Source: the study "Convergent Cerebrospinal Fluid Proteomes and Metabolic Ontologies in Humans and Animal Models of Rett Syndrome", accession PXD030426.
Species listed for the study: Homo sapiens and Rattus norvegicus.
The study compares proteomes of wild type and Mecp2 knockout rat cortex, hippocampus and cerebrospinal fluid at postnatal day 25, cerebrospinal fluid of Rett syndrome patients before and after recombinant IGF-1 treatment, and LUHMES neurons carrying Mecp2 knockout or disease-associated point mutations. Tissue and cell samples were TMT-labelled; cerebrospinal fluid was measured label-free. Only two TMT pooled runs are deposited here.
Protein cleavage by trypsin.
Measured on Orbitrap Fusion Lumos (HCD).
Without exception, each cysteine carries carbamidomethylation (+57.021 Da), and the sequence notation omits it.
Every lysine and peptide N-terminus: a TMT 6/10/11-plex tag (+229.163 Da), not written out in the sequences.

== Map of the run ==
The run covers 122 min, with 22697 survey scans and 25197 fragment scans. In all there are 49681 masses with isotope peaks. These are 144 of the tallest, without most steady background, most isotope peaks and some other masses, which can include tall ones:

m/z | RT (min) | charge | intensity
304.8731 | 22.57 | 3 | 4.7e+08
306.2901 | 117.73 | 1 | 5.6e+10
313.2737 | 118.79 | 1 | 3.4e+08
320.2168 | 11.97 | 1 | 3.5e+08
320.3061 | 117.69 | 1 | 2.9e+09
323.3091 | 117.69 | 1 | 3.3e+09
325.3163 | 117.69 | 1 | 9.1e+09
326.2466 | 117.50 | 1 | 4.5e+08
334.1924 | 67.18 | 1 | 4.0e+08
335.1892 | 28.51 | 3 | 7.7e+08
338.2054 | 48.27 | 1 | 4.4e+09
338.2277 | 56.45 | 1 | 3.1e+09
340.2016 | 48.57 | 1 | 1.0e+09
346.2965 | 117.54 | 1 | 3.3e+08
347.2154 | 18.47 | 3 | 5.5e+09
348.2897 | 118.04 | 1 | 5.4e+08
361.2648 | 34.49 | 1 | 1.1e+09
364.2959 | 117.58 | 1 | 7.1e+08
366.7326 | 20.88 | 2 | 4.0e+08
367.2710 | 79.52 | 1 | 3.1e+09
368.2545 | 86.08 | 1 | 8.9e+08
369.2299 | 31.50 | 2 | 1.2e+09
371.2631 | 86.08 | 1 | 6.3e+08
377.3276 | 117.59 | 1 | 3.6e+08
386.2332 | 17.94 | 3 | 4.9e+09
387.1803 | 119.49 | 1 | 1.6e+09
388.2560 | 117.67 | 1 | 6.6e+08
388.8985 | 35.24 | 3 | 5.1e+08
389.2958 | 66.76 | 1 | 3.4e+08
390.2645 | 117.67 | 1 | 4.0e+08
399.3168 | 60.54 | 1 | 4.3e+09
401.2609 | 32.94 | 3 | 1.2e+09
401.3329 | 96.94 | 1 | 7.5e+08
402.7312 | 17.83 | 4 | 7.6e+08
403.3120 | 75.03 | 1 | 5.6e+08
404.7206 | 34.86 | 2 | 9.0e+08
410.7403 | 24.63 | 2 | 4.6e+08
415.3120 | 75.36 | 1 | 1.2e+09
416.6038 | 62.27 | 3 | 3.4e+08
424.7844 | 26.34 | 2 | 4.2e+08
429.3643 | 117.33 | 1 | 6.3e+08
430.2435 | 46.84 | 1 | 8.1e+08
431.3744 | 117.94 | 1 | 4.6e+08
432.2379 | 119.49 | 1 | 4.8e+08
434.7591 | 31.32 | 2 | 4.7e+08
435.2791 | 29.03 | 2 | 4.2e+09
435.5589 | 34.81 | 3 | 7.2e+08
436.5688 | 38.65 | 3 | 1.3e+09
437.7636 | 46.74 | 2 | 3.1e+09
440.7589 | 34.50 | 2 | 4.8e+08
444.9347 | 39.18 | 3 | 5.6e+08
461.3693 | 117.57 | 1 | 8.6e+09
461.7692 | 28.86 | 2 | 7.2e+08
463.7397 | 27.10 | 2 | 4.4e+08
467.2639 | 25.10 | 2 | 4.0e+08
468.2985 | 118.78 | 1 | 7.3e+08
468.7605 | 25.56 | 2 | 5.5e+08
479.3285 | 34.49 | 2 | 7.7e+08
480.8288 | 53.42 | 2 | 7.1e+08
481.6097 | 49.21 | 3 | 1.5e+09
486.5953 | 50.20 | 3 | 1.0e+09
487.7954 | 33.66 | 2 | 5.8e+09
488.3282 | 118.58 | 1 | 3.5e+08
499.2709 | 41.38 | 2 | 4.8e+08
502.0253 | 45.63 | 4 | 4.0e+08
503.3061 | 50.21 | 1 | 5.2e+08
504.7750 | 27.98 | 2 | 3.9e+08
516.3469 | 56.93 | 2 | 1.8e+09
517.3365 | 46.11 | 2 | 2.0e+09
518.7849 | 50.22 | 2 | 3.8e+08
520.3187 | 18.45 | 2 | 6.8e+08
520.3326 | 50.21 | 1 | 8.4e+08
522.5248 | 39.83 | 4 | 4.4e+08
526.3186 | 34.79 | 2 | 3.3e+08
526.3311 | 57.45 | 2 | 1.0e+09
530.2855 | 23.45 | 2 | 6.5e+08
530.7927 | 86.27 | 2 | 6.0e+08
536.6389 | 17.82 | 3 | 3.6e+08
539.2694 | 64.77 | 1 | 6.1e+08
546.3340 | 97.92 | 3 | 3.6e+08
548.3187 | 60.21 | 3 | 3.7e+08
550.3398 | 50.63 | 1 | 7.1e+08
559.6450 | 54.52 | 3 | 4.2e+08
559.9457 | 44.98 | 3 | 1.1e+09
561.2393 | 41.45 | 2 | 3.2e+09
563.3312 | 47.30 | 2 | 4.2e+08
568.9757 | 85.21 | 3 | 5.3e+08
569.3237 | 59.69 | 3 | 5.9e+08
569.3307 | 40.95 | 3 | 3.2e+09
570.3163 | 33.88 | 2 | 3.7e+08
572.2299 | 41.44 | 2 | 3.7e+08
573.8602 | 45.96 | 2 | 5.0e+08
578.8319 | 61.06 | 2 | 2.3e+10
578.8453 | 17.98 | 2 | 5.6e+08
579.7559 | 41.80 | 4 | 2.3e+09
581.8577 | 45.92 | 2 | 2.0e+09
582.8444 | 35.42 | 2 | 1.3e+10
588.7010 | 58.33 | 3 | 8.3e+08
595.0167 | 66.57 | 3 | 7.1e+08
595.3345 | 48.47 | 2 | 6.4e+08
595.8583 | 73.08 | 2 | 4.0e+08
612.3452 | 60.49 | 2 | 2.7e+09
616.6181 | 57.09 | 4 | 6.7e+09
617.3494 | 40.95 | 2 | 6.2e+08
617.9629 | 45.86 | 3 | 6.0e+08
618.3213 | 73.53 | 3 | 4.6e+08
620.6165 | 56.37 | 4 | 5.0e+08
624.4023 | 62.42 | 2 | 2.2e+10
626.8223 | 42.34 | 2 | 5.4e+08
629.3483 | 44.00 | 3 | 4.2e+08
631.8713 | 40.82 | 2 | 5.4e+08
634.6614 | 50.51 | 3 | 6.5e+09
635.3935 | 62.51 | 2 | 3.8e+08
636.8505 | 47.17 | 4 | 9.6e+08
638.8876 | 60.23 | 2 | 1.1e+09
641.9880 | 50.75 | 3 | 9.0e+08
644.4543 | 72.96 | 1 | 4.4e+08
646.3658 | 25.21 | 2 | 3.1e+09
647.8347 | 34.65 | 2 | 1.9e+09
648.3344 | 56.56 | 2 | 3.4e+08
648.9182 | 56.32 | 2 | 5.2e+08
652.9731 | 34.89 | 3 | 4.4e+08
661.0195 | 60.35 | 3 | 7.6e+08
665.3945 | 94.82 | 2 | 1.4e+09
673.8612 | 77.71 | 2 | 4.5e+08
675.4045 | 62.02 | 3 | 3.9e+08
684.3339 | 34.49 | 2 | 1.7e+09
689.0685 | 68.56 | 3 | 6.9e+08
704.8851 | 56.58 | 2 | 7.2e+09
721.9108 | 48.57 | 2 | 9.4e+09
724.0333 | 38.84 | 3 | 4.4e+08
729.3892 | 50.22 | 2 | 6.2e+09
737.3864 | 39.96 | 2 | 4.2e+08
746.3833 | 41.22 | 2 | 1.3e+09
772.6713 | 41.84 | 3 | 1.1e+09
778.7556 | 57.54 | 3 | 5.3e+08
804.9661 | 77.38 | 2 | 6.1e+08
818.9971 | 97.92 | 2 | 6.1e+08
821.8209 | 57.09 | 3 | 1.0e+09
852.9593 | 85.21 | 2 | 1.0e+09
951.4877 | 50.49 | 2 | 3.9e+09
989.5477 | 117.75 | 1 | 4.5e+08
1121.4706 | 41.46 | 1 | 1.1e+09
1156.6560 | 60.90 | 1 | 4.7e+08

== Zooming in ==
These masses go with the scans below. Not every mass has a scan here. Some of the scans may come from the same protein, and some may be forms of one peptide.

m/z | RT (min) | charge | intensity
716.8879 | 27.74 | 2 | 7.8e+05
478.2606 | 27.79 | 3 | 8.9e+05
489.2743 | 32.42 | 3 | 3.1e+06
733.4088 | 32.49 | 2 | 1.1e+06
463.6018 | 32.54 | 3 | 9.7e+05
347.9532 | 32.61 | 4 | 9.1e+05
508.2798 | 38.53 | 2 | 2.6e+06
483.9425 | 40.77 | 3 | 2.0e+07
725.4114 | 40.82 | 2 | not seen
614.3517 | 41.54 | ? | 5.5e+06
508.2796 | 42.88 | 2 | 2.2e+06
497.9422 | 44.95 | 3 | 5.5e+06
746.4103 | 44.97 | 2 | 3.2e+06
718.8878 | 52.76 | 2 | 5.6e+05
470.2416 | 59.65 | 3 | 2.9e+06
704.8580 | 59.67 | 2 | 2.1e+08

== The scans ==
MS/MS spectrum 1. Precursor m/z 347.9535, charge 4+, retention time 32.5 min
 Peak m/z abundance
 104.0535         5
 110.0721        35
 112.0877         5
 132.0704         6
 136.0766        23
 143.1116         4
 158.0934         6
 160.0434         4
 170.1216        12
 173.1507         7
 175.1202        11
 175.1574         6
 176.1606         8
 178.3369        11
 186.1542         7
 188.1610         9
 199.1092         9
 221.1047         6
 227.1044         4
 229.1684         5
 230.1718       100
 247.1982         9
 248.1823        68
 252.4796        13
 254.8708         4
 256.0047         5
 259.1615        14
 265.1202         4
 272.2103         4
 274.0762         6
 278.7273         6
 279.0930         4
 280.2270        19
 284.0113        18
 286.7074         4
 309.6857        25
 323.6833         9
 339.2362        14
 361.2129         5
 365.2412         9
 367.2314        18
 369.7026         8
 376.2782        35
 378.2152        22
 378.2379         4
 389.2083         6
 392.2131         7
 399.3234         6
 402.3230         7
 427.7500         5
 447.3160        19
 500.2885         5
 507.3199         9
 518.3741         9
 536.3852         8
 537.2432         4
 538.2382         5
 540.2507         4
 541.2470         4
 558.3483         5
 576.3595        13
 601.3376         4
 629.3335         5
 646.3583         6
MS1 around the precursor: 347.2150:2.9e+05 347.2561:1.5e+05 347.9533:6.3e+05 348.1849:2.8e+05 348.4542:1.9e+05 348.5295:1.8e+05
Labelled peaks:
mz,ion
376.2782,y1 +K
507.3199,y2 +M
361.2129,b1 +M
259.1615,b2++ +R
646.3583,b3 +E
323.6833,b3++
392.2131,b4++ +H
500.2885,b2-NH3
629.3335,b3-NH3
104.0535,M immonium
110.0721,H immonium
112.0877,R-NH3 immonium
230.1718,cleaved tag
Putative peptide: MREHVMK
Confidence: confident
Protein: Nucleobindin-1 (NUCB1, Q02818, Homo sapiens)

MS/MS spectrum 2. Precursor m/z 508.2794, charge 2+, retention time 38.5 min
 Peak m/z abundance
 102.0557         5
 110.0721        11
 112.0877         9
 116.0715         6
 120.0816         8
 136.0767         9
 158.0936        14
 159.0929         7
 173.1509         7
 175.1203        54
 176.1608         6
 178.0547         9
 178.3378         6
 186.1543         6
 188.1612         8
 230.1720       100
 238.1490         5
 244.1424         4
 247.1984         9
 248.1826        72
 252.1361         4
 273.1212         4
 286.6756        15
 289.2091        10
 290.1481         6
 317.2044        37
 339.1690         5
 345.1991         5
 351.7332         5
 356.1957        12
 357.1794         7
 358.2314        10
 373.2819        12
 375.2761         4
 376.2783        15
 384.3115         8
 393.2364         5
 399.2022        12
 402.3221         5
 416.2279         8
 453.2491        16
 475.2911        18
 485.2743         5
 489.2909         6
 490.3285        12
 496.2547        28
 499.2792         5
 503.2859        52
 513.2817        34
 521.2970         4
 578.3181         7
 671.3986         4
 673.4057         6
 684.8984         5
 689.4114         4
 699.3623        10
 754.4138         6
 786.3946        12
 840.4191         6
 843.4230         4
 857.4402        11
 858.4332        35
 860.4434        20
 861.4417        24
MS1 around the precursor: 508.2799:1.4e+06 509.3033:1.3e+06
Labelled peaks:
mz,ion
175.1203,y1 +R
416.2279,y4 +PGS
513.2817,y5 +P
699.3623,y6 +W
317.2044,b1 +S
503.2859,b2 +W
754.4138,b5 +PPG
158.0936,y1-NH3
244.1424,y2-H2O
399.2022,y4-NH3
496.2547,y5-NH3
485.2743,b2-H2O
289.2091,a1
475.2911,a2
499.2792,precursor-H2O++
252.1361,internal PPG
339.1690,internal PPGS
112.0877,R-NH3 immonium
159.0929,W immonium
230.1720,cleaved tag
Putative peptide: SWPPGSR
Confidence: confident
Protein: Amyloid beta precursor like protein 1 (APLP1, P51693, Homo sapiens)

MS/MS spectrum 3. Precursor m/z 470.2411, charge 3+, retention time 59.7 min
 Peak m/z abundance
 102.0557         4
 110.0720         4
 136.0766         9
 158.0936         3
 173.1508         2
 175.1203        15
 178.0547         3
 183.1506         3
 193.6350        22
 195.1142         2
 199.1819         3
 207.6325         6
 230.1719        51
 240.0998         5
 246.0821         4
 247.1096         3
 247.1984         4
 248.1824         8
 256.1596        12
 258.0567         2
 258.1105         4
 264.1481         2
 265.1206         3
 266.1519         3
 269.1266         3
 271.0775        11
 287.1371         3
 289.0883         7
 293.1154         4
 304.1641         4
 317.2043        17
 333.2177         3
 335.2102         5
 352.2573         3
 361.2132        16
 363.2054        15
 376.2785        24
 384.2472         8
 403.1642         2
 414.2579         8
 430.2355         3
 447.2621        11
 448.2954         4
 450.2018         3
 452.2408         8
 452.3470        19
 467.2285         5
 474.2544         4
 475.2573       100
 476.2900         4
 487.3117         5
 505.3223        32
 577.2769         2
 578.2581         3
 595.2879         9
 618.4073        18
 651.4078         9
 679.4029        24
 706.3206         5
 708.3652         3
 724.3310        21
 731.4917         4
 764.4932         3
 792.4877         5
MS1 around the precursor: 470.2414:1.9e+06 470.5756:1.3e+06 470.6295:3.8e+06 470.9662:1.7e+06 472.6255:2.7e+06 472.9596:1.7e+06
Labelled peaks:
mz,ion
175.1203,y1 +R
304.1641,y2 +E
467.2285,y3 +Y
595.2879,y4 +Q
724.3310,y5 +E
361.2132,b1 +M
475.2573,b2 +N
158.0936,y1-NH3
287.1371,y2-NH3
450.2018,y3-NH3
577.2769,y4-H2O
578.2581,y4-NH3
706.3206,y5-H2O
333.2177,a1
447.2621,a2
102.0557,E immonium
136.0766,Y immonium
230.1719,cleaved tag
Putative peptide: MNPLEQYER
Confidence: confident
Protein: Amyloid beta precursor like protein 1 (APLP1, P51693, Homo sapiens)

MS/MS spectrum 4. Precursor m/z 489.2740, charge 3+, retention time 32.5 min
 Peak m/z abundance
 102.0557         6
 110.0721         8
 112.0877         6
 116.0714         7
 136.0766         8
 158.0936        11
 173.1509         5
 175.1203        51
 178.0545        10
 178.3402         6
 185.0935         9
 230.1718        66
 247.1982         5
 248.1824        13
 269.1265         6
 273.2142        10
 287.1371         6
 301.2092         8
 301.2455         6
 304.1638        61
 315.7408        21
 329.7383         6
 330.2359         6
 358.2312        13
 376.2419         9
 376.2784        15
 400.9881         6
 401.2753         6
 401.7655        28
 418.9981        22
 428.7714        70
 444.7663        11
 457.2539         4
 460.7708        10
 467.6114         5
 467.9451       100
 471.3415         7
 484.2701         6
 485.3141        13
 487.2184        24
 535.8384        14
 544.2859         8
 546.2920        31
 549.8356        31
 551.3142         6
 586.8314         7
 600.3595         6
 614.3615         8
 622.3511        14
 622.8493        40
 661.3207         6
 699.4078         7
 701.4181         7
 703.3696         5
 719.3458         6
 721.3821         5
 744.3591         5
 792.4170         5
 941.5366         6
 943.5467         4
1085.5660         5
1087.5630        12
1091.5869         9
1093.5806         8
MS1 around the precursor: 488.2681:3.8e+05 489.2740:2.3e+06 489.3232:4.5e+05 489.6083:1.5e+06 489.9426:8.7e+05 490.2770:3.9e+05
Labelled peaks:
mz,ion
175.1203,y1 +R
304.1638,y2 +E
546.2920,y4 +LE
661.3207,y5 +D
301.2092,b1 +A
329.7383,b2++ +K
460.7708,b4++ +M[+15.9949]D
158.0936,y1-NH3
287.1371,y2-NH3
744.3591,y6-CH4SO
273.2142,a1
467.9451,precursor-CH4SO+++
102.0557,E immonium
112.0877,R-NH3 immonium
230.1718,cleaved tag
Putative peptide: AKM[+15.9949]DLEER
Confidence: confident
Protein: Amyloid beta precursor like protein 1 (APLP1, P51693, Homo sapiens)

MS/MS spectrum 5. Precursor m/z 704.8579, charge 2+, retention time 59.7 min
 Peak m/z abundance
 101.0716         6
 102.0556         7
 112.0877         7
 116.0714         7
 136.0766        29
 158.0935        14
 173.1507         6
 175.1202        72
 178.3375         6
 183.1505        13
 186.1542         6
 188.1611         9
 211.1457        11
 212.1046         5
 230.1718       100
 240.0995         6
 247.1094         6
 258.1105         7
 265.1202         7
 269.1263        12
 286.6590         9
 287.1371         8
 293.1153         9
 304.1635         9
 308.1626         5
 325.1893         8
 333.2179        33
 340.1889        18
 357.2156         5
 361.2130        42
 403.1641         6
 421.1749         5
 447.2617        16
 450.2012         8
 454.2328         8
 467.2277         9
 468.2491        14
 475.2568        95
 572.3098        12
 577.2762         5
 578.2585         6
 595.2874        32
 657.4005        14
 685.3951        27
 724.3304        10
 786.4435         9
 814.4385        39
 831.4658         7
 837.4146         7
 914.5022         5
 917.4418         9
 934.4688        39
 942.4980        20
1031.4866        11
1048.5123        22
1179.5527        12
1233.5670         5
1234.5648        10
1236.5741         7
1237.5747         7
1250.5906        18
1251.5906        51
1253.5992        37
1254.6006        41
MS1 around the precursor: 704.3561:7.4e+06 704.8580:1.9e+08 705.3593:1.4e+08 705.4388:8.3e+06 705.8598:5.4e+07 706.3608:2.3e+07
The same neutral mass as scan 3, at another charge and at about the same time. The peaks in common include that scan's b1, b2, y1, y2, y3, y4 and y5.
Labelled peaks:
mz,ion
175.1202,y1 +R
304.1635,y2 +E
467.2277,y3 +Y
595.2874,y4 +Q
724.3304,y5 +E
837.4146,y6 +L
934.4688,y7 +P
1048.5123,y8 +N
361.2130,b1 +M
475.2568,b2 +N
572.3098,b3 +P
685.3951,b4 +L
814.4385,b5 +E
942.4980,b6 +Q
158.0935,y1-NH3
287.1371,y2-NH3
450.2012,y3-NH3
577.2762,y4-H2O
578.2585,y4-NH3
917.4418,y7-NH3
1031.4866,y8-NH3
333.2179,a1
447.2617,a2
657.4005,a4
786.4435,a5
914.5022,a6
183.1505,internal PL-CO
211.1457,internal PL
212.1046,internal NP
240.0995,internal EQ-H2O
258.1105,internal EQ
265.1202,internal YE-CO
293.1153,internal YE
325.1893,internal NPL
340.1889,internal PLE
403.1641,internal EQY-H2O
421.1749,internal EQY
454.2328,internal NPLE
468.2491,internal PLEQ
101.0716,Q immonium
102.0556,E immonium
112.0877,R-NH3 immonium
136.0766,Y immonium
230.1718,cleaved tag
Putative peptide: MNPLEQYER
Confidence: confident
Protein: Amyloid beta precursor like protein 1 (APLP1, P51693, Homo sapiens)

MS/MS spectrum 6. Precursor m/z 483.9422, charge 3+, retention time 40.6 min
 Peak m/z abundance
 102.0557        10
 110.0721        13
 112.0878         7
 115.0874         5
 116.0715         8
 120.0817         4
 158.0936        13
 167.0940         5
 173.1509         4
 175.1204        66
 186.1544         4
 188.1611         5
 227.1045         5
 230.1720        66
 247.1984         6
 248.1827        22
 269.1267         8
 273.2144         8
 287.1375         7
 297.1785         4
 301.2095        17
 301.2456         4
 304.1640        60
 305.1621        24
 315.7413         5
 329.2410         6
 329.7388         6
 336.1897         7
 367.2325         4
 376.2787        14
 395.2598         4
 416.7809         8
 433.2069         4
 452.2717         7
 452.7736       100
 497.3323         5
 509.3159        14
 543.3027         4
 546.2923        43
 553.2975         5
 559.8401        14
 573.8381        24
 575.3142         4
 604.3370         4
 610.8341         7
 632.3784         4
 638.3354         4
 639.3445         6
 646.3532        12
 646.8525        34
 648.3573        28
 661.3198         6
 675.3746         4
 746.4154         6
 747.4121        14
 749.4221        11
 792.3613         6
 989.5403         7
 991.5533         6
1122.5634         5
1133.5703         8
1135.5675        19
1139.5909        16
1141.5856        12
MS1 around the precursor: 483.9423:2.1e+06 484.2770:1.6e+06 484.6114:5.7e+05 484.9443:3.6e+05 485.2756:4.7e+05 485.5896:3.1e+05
Relative to scan 4, the neutral mass is about 16.00 Da lighter. The peaks in common include that scan's b1, b2++, y1, y2, y4 and y5. Shifted by that mass, divided by the ion's charge: that scan's b4++ to 452.7736.
Labelled peaks:
mz,ion
175.1204,y1 +R
304.1640,y2 +E
433.2069,y3 +E
546.2923,y4 +L
661.3198,y5 +D
792.3613,y6 +M
575.3142,y7++ +K
301.2095,b1 +A
329.7388,b2++ +K
395.2598,b3++ +M
452.7736,b4++ +D
509.3159,b5++ +L
573.8381,b6++ +E
158.0936,y1-NH3
287.1375,y2-NH3
273.2144,a1
604.3370,internal KMD
102.0557,E immonium
112.0878,R-NH3 immonium
230.1720,cleaved tag
Putative peptide: AKMDLEER
Confidence: confident
Protein: Amyloid beta precursor like protein 1 (APLP1, P51693, Homo sapiens)

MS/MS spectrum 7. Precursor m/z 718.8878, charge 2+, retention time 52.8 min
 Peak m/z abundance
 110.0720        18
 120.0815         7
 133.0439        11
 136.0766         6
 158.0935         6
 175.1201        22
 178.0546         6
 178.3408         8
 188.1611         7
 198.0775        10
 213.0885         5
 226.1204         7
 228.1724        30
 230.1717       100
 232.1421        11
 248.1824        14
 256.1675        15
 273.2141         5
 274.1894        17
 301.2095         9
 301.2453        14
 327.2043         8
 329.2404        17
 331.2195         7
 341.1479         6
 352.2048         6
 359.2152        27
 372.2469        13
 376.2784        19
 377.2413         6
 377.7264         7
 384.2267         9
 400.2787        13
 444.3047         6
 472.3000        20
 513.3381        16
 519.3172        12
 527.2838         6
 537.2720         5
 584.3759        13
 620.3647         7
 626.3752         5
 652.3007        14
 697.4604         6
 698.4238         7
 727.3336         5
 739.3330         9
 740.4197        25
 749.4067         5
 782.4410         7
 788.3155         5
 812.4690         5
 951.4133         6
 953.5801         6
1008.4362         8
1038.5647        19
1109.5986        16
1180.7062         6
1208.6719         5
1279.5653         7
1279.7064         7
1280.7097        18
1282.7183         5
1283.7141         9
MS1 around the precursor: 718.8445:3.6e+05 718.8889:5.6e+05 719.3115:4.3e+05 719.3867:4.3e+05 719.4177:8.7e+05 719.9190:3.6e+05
Labelled peaks: no assignments
Putative peptide: unknown

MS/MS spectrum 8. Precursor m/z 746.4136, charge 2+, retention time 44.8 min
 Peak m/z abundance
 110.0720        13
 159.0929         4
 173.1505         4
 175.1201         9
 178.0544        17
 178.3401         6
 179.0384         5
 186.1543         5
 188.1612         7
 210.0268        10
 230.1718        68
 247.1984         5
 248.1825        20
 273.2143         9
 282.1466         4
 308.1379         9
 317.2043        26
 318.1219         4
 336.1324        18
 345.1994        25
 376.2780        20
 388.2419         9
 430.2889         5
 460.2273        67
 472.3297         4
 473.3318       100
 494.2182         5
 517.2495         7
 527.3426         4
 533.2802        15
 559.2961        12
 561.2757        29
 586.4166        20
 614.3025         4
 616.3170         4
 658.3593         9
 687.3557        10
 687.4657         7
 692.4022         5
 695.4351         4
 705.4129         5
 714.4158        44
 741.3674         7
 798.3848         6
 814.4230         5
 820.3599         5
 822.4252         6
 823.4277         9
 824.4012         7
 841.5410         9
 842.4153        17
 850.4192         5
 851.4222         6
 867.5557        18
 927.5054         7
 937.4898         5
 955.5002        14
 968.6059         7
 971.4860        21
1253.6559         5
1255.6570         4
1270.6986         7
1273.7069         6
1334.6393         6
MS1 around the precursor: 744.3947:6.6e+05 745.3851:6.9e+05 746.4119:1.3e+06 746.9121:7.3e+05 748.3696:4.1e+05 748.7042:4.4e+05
Labelled peaks:
mz,ion
376.2780,y1 +K
473.3318,y2 +P
586.4166,y3 +L
687.4657,y4 +T
345.1994,b1 +D
460.2273,b2 +D
561.2757,b3 +T
867.5557,y6-CH4SO
968.6059,y7-CH4SO
741.3674,b5-CH4SO
842.4153,b6-CH4SO
955.5002,b7-CH4SO
317.2043,a1
533.2802,a3
714.4158,precursor-CH4SO++
230.1718,cleaved tag
Putative peptide: DDTPM[+15.9949]TLPK
Confidence: confident
Protein: Amyloid beta precursor like protein 1 (APLP1, P51693, Homo sapiens)

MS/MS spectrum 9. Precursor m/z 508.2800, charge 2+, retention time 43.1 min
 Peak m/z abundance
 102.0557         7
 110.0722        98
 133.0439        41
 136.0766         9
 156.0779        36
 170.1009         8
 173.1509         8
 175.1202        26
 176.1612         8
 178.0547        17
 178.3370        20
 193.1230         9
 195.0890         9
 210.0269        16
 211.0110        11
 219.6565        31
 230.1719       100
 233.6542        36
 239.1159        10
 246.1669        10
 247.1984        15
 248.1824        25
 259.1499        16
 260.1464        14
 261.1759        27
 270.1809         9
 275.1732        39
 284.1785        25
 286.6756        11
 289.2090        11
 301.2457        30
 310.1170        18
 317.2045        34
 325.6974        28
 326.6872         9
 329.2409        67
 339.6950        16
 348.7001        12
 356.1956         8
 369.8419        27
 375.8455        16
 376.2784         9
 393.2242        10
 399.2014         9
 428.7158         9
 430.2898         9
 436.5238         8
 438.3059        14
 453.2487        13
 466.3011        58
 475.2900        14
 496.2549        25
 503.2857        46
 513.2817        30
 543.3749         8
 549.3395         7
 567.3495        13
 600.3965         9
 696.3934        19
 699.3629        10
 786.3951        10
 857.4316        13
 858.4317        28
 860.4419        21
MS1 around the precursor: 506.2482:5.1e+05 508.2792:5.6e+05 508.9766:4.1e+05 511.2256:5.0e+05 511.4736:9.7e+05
Same precursor as scan 2, but 5 min later. The peaks in common include scan 2's b1, b2, y1, y5 and y6.
Labelled peaks:
mz,ion
175.1202,y1 +R
513.2817,y5
699.3629,y6 +W
317.2045,b1 +S
503.2857,b2 +W
399.2014,y4-NH3
496.2549,y5-NH3
289.2090,a1
475.2900,a2
230.1719,cleaved tag
Putative peptide: SWPPGSR
Confidence: likely
Protein: Amyloid beta precursor like protein 1 (APLP1, P51693, Homo sapiens), if the peptide is right

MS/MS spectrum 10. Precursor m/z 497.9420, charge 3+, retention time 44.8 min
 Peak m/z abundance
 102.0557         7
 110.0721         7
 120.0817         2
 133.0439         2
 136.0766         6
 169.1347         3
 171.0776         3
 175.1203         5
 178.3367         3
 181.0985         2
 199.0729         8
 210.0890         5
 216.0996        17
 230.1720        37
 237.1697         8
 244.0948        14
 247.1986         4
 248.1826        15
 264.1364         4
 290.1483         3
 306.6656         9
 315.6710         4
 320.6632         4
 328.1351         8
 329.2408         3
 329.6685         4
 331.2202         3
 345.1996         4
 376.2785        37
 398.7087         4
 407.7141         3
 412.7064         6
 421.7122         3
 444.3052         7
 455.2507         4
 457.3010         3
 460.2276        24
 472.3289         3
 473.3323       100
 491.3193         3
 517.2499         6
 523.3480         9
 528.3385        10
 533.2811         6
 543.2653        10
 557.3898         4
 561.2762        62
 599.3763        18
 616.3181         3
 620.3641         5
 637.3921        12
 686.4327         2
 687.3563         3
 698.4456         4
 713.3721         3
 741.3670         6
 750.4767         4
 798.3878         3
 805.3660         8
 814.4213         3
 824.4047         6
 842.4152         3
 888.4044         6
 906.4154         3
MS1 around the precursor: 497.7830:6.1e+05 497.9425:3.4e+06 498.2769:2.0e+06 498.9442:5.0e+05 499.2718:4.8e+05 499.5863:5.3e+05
Same neutral mass as scan 8, at another charge and at about the same time. Recurring here: that scan's b1, b2, b3, y1 and y2.
Labelled peaks:
mz,ion
376.2785,y1 +K
473.3323,y2 +P
237.1697,y2++
345.1996,b1 +D
460.2276,b2 +D
561.2762,b3 +T
805.3660,b5 +PM[+15.9949]
906.4154,b6 +T
543.2653,b3-H2O
741.3670,b5-CH4SO
842.4152,b6-CH4SO
888.4044,b6-H2O
533.2811,a3
230.1720,cleaved tag
Putative peptide: DDTPM[+15.9949]TLPK
Confidence: confident
Protein: Amyloid beta precursor like protein 1 (APLP1, P51693, Homo sapiens)

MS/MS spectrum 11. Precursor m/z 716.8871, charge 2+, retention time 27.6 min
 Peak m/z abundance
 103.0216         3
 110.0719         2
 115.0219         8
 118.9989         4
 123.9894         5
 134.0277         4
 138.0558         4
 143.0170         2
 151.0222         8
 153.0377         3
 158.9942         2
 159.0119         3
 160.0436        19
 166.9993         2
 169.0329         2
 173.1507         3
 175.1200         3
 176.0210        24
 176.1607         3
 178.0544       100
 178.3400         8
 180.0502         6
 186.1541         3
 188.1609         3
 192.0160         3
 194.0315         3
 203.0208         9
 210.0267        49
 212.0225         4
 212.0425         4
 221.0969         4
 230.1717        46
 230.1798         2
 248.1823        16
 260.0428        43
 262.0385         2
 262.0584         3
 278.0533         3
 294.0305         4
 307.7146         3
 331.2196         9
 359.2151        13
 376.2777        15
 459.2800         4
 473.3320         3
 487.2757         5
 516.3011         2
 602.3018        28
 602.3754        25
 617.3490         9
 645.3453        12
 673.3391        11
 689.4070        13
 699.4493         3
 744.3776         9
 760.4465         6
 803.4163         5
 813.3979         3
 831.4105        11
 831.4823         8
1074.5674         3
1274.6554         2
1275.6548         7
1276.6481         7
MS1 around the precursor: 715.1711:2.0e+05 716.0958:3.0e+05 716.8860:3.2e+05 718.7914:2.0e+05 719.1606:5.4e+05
Labelled peaks:
mz,ion
376.2777,y1 +K
602.3754,y3 +PE
689.4070,y4 +S
760.4465,y5 +A
831.4823,y6 +A
1074.5674,y8 +QD
359.2151,b1 +E
487.2757,b2 +Q
602.3018,b3 +D
673.3391,b4 +A
744.3776,b5 +A
831.4105,b6 +S
813.3979,b6-H2O
331.2196,a1
459.2800,a2
645.3453,a4
803.4163,a6
230.1717,cleaved tag
Putative peptide: EQDAASPEK
Confidence: confident
Protein: Amyloid beta precursor like protein 1 (APLP1, P51693, Homo sapiens)

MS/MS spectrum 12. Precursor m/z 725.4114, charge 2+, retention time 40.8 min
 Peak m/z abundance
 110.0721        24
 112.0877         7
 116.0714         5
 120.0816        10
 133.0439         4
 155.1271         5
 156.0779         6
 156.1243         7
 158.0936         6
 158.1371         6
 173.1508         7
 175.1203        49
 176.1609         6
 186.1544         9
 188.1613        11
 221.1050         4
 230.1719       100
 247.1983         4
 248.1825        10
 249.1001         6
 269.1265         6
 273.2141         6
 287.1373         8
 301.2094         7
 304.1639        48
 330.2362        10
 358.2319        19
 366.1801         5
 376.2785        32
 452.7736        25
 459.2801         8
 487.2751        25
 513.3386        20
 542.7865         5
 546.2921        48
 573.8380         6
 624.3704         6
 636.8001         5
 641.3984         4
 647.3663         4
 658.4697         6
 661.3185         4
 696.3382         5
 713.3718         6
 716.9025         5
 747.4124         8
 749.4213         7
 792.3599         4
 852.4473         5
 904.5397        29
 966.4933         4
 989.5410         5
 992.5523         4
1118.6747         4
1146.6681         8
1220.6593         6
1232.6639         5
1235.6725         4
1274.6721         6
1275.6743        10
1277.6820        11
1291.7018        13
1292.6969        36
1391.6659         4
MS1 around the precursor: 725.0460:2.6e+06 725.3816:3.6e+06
The same neutral mass as scan 6, at another charge and at about the same time. Recurring here: scan 6's b1, b4++, b6++, y1, y2, y4, y5 and y6.
Labelled peaks:
mz,ion
175.1203,y1 +R
304.1639,y2 +E
546.2921,y4 +LE
661.3185,y5 +D
792.3599,y6 +M
301.2094,b1 +A
658.4697,b2 +K
904.5397,b4 +MD
452.7736,b4++
1146.6681,b6 +LE
573.8380,b6++
158.0936,y1-NH3
287.1373,y2-NH3
273.2141,a1
1118.6747,a6
716.9025,precursor-NH3++
112.0877,R-NH3 immonium
230.1719,cleaved tag
Putative peptide: AKMDLEER
Confidence: confident
Protein: Amyloid beta precursor like protein 1 (APLP1, P51693, Homo sapiens)

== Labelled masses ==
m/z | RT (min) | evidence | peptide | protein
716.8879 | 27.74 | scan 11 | EQDAASPEK | APLP1
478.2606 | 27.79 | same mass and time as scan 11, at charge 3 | EQDAASPEK | APLP1
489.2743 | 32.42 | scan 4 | AKM[+15.9949]DLEER | APLP1
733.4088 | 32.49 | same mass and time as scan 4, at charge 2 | AKM[+15.9949]DLEER | APLP1
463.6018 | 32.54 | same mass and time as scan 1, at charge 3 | MREHVMK | NUCB1
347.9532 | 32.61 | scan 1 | MREHVMK | NUCB1
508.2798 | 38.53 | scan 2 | SWPPGSR | APLP1
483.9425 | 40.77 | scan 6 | AKMDLEER | APLP1
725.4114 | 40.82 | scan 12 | AKMDLEER | APLP1
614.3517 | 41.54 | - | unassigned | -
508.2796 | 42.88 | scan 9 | SWPPGSR (uncertain) | APLP1, if the peptide is right
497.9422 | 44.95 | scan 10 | DDTPM[+15.9949]TLPK | APLP1
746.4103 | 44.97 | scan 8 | DDTPM[+15.9949]TLPK | APLP1
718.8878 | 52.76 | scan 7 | unassigned | -
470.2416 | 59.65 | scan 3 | MNPLEQYER | APLP1
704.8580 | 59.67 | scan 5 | MNPLEQYER | APLP1

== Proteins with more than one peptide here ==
- Scans 2, 3, 4, 5, 6, 8, 10, 11 and 12: 5 peptides of Amyloid beta precursor like protein 1 (APLP1, P51693, Homo sapiens). These scans cover residues 230-236, 313-320, 517-525, 529-537 and 540-548 of its 650 residues. Scan 9 may belong here too.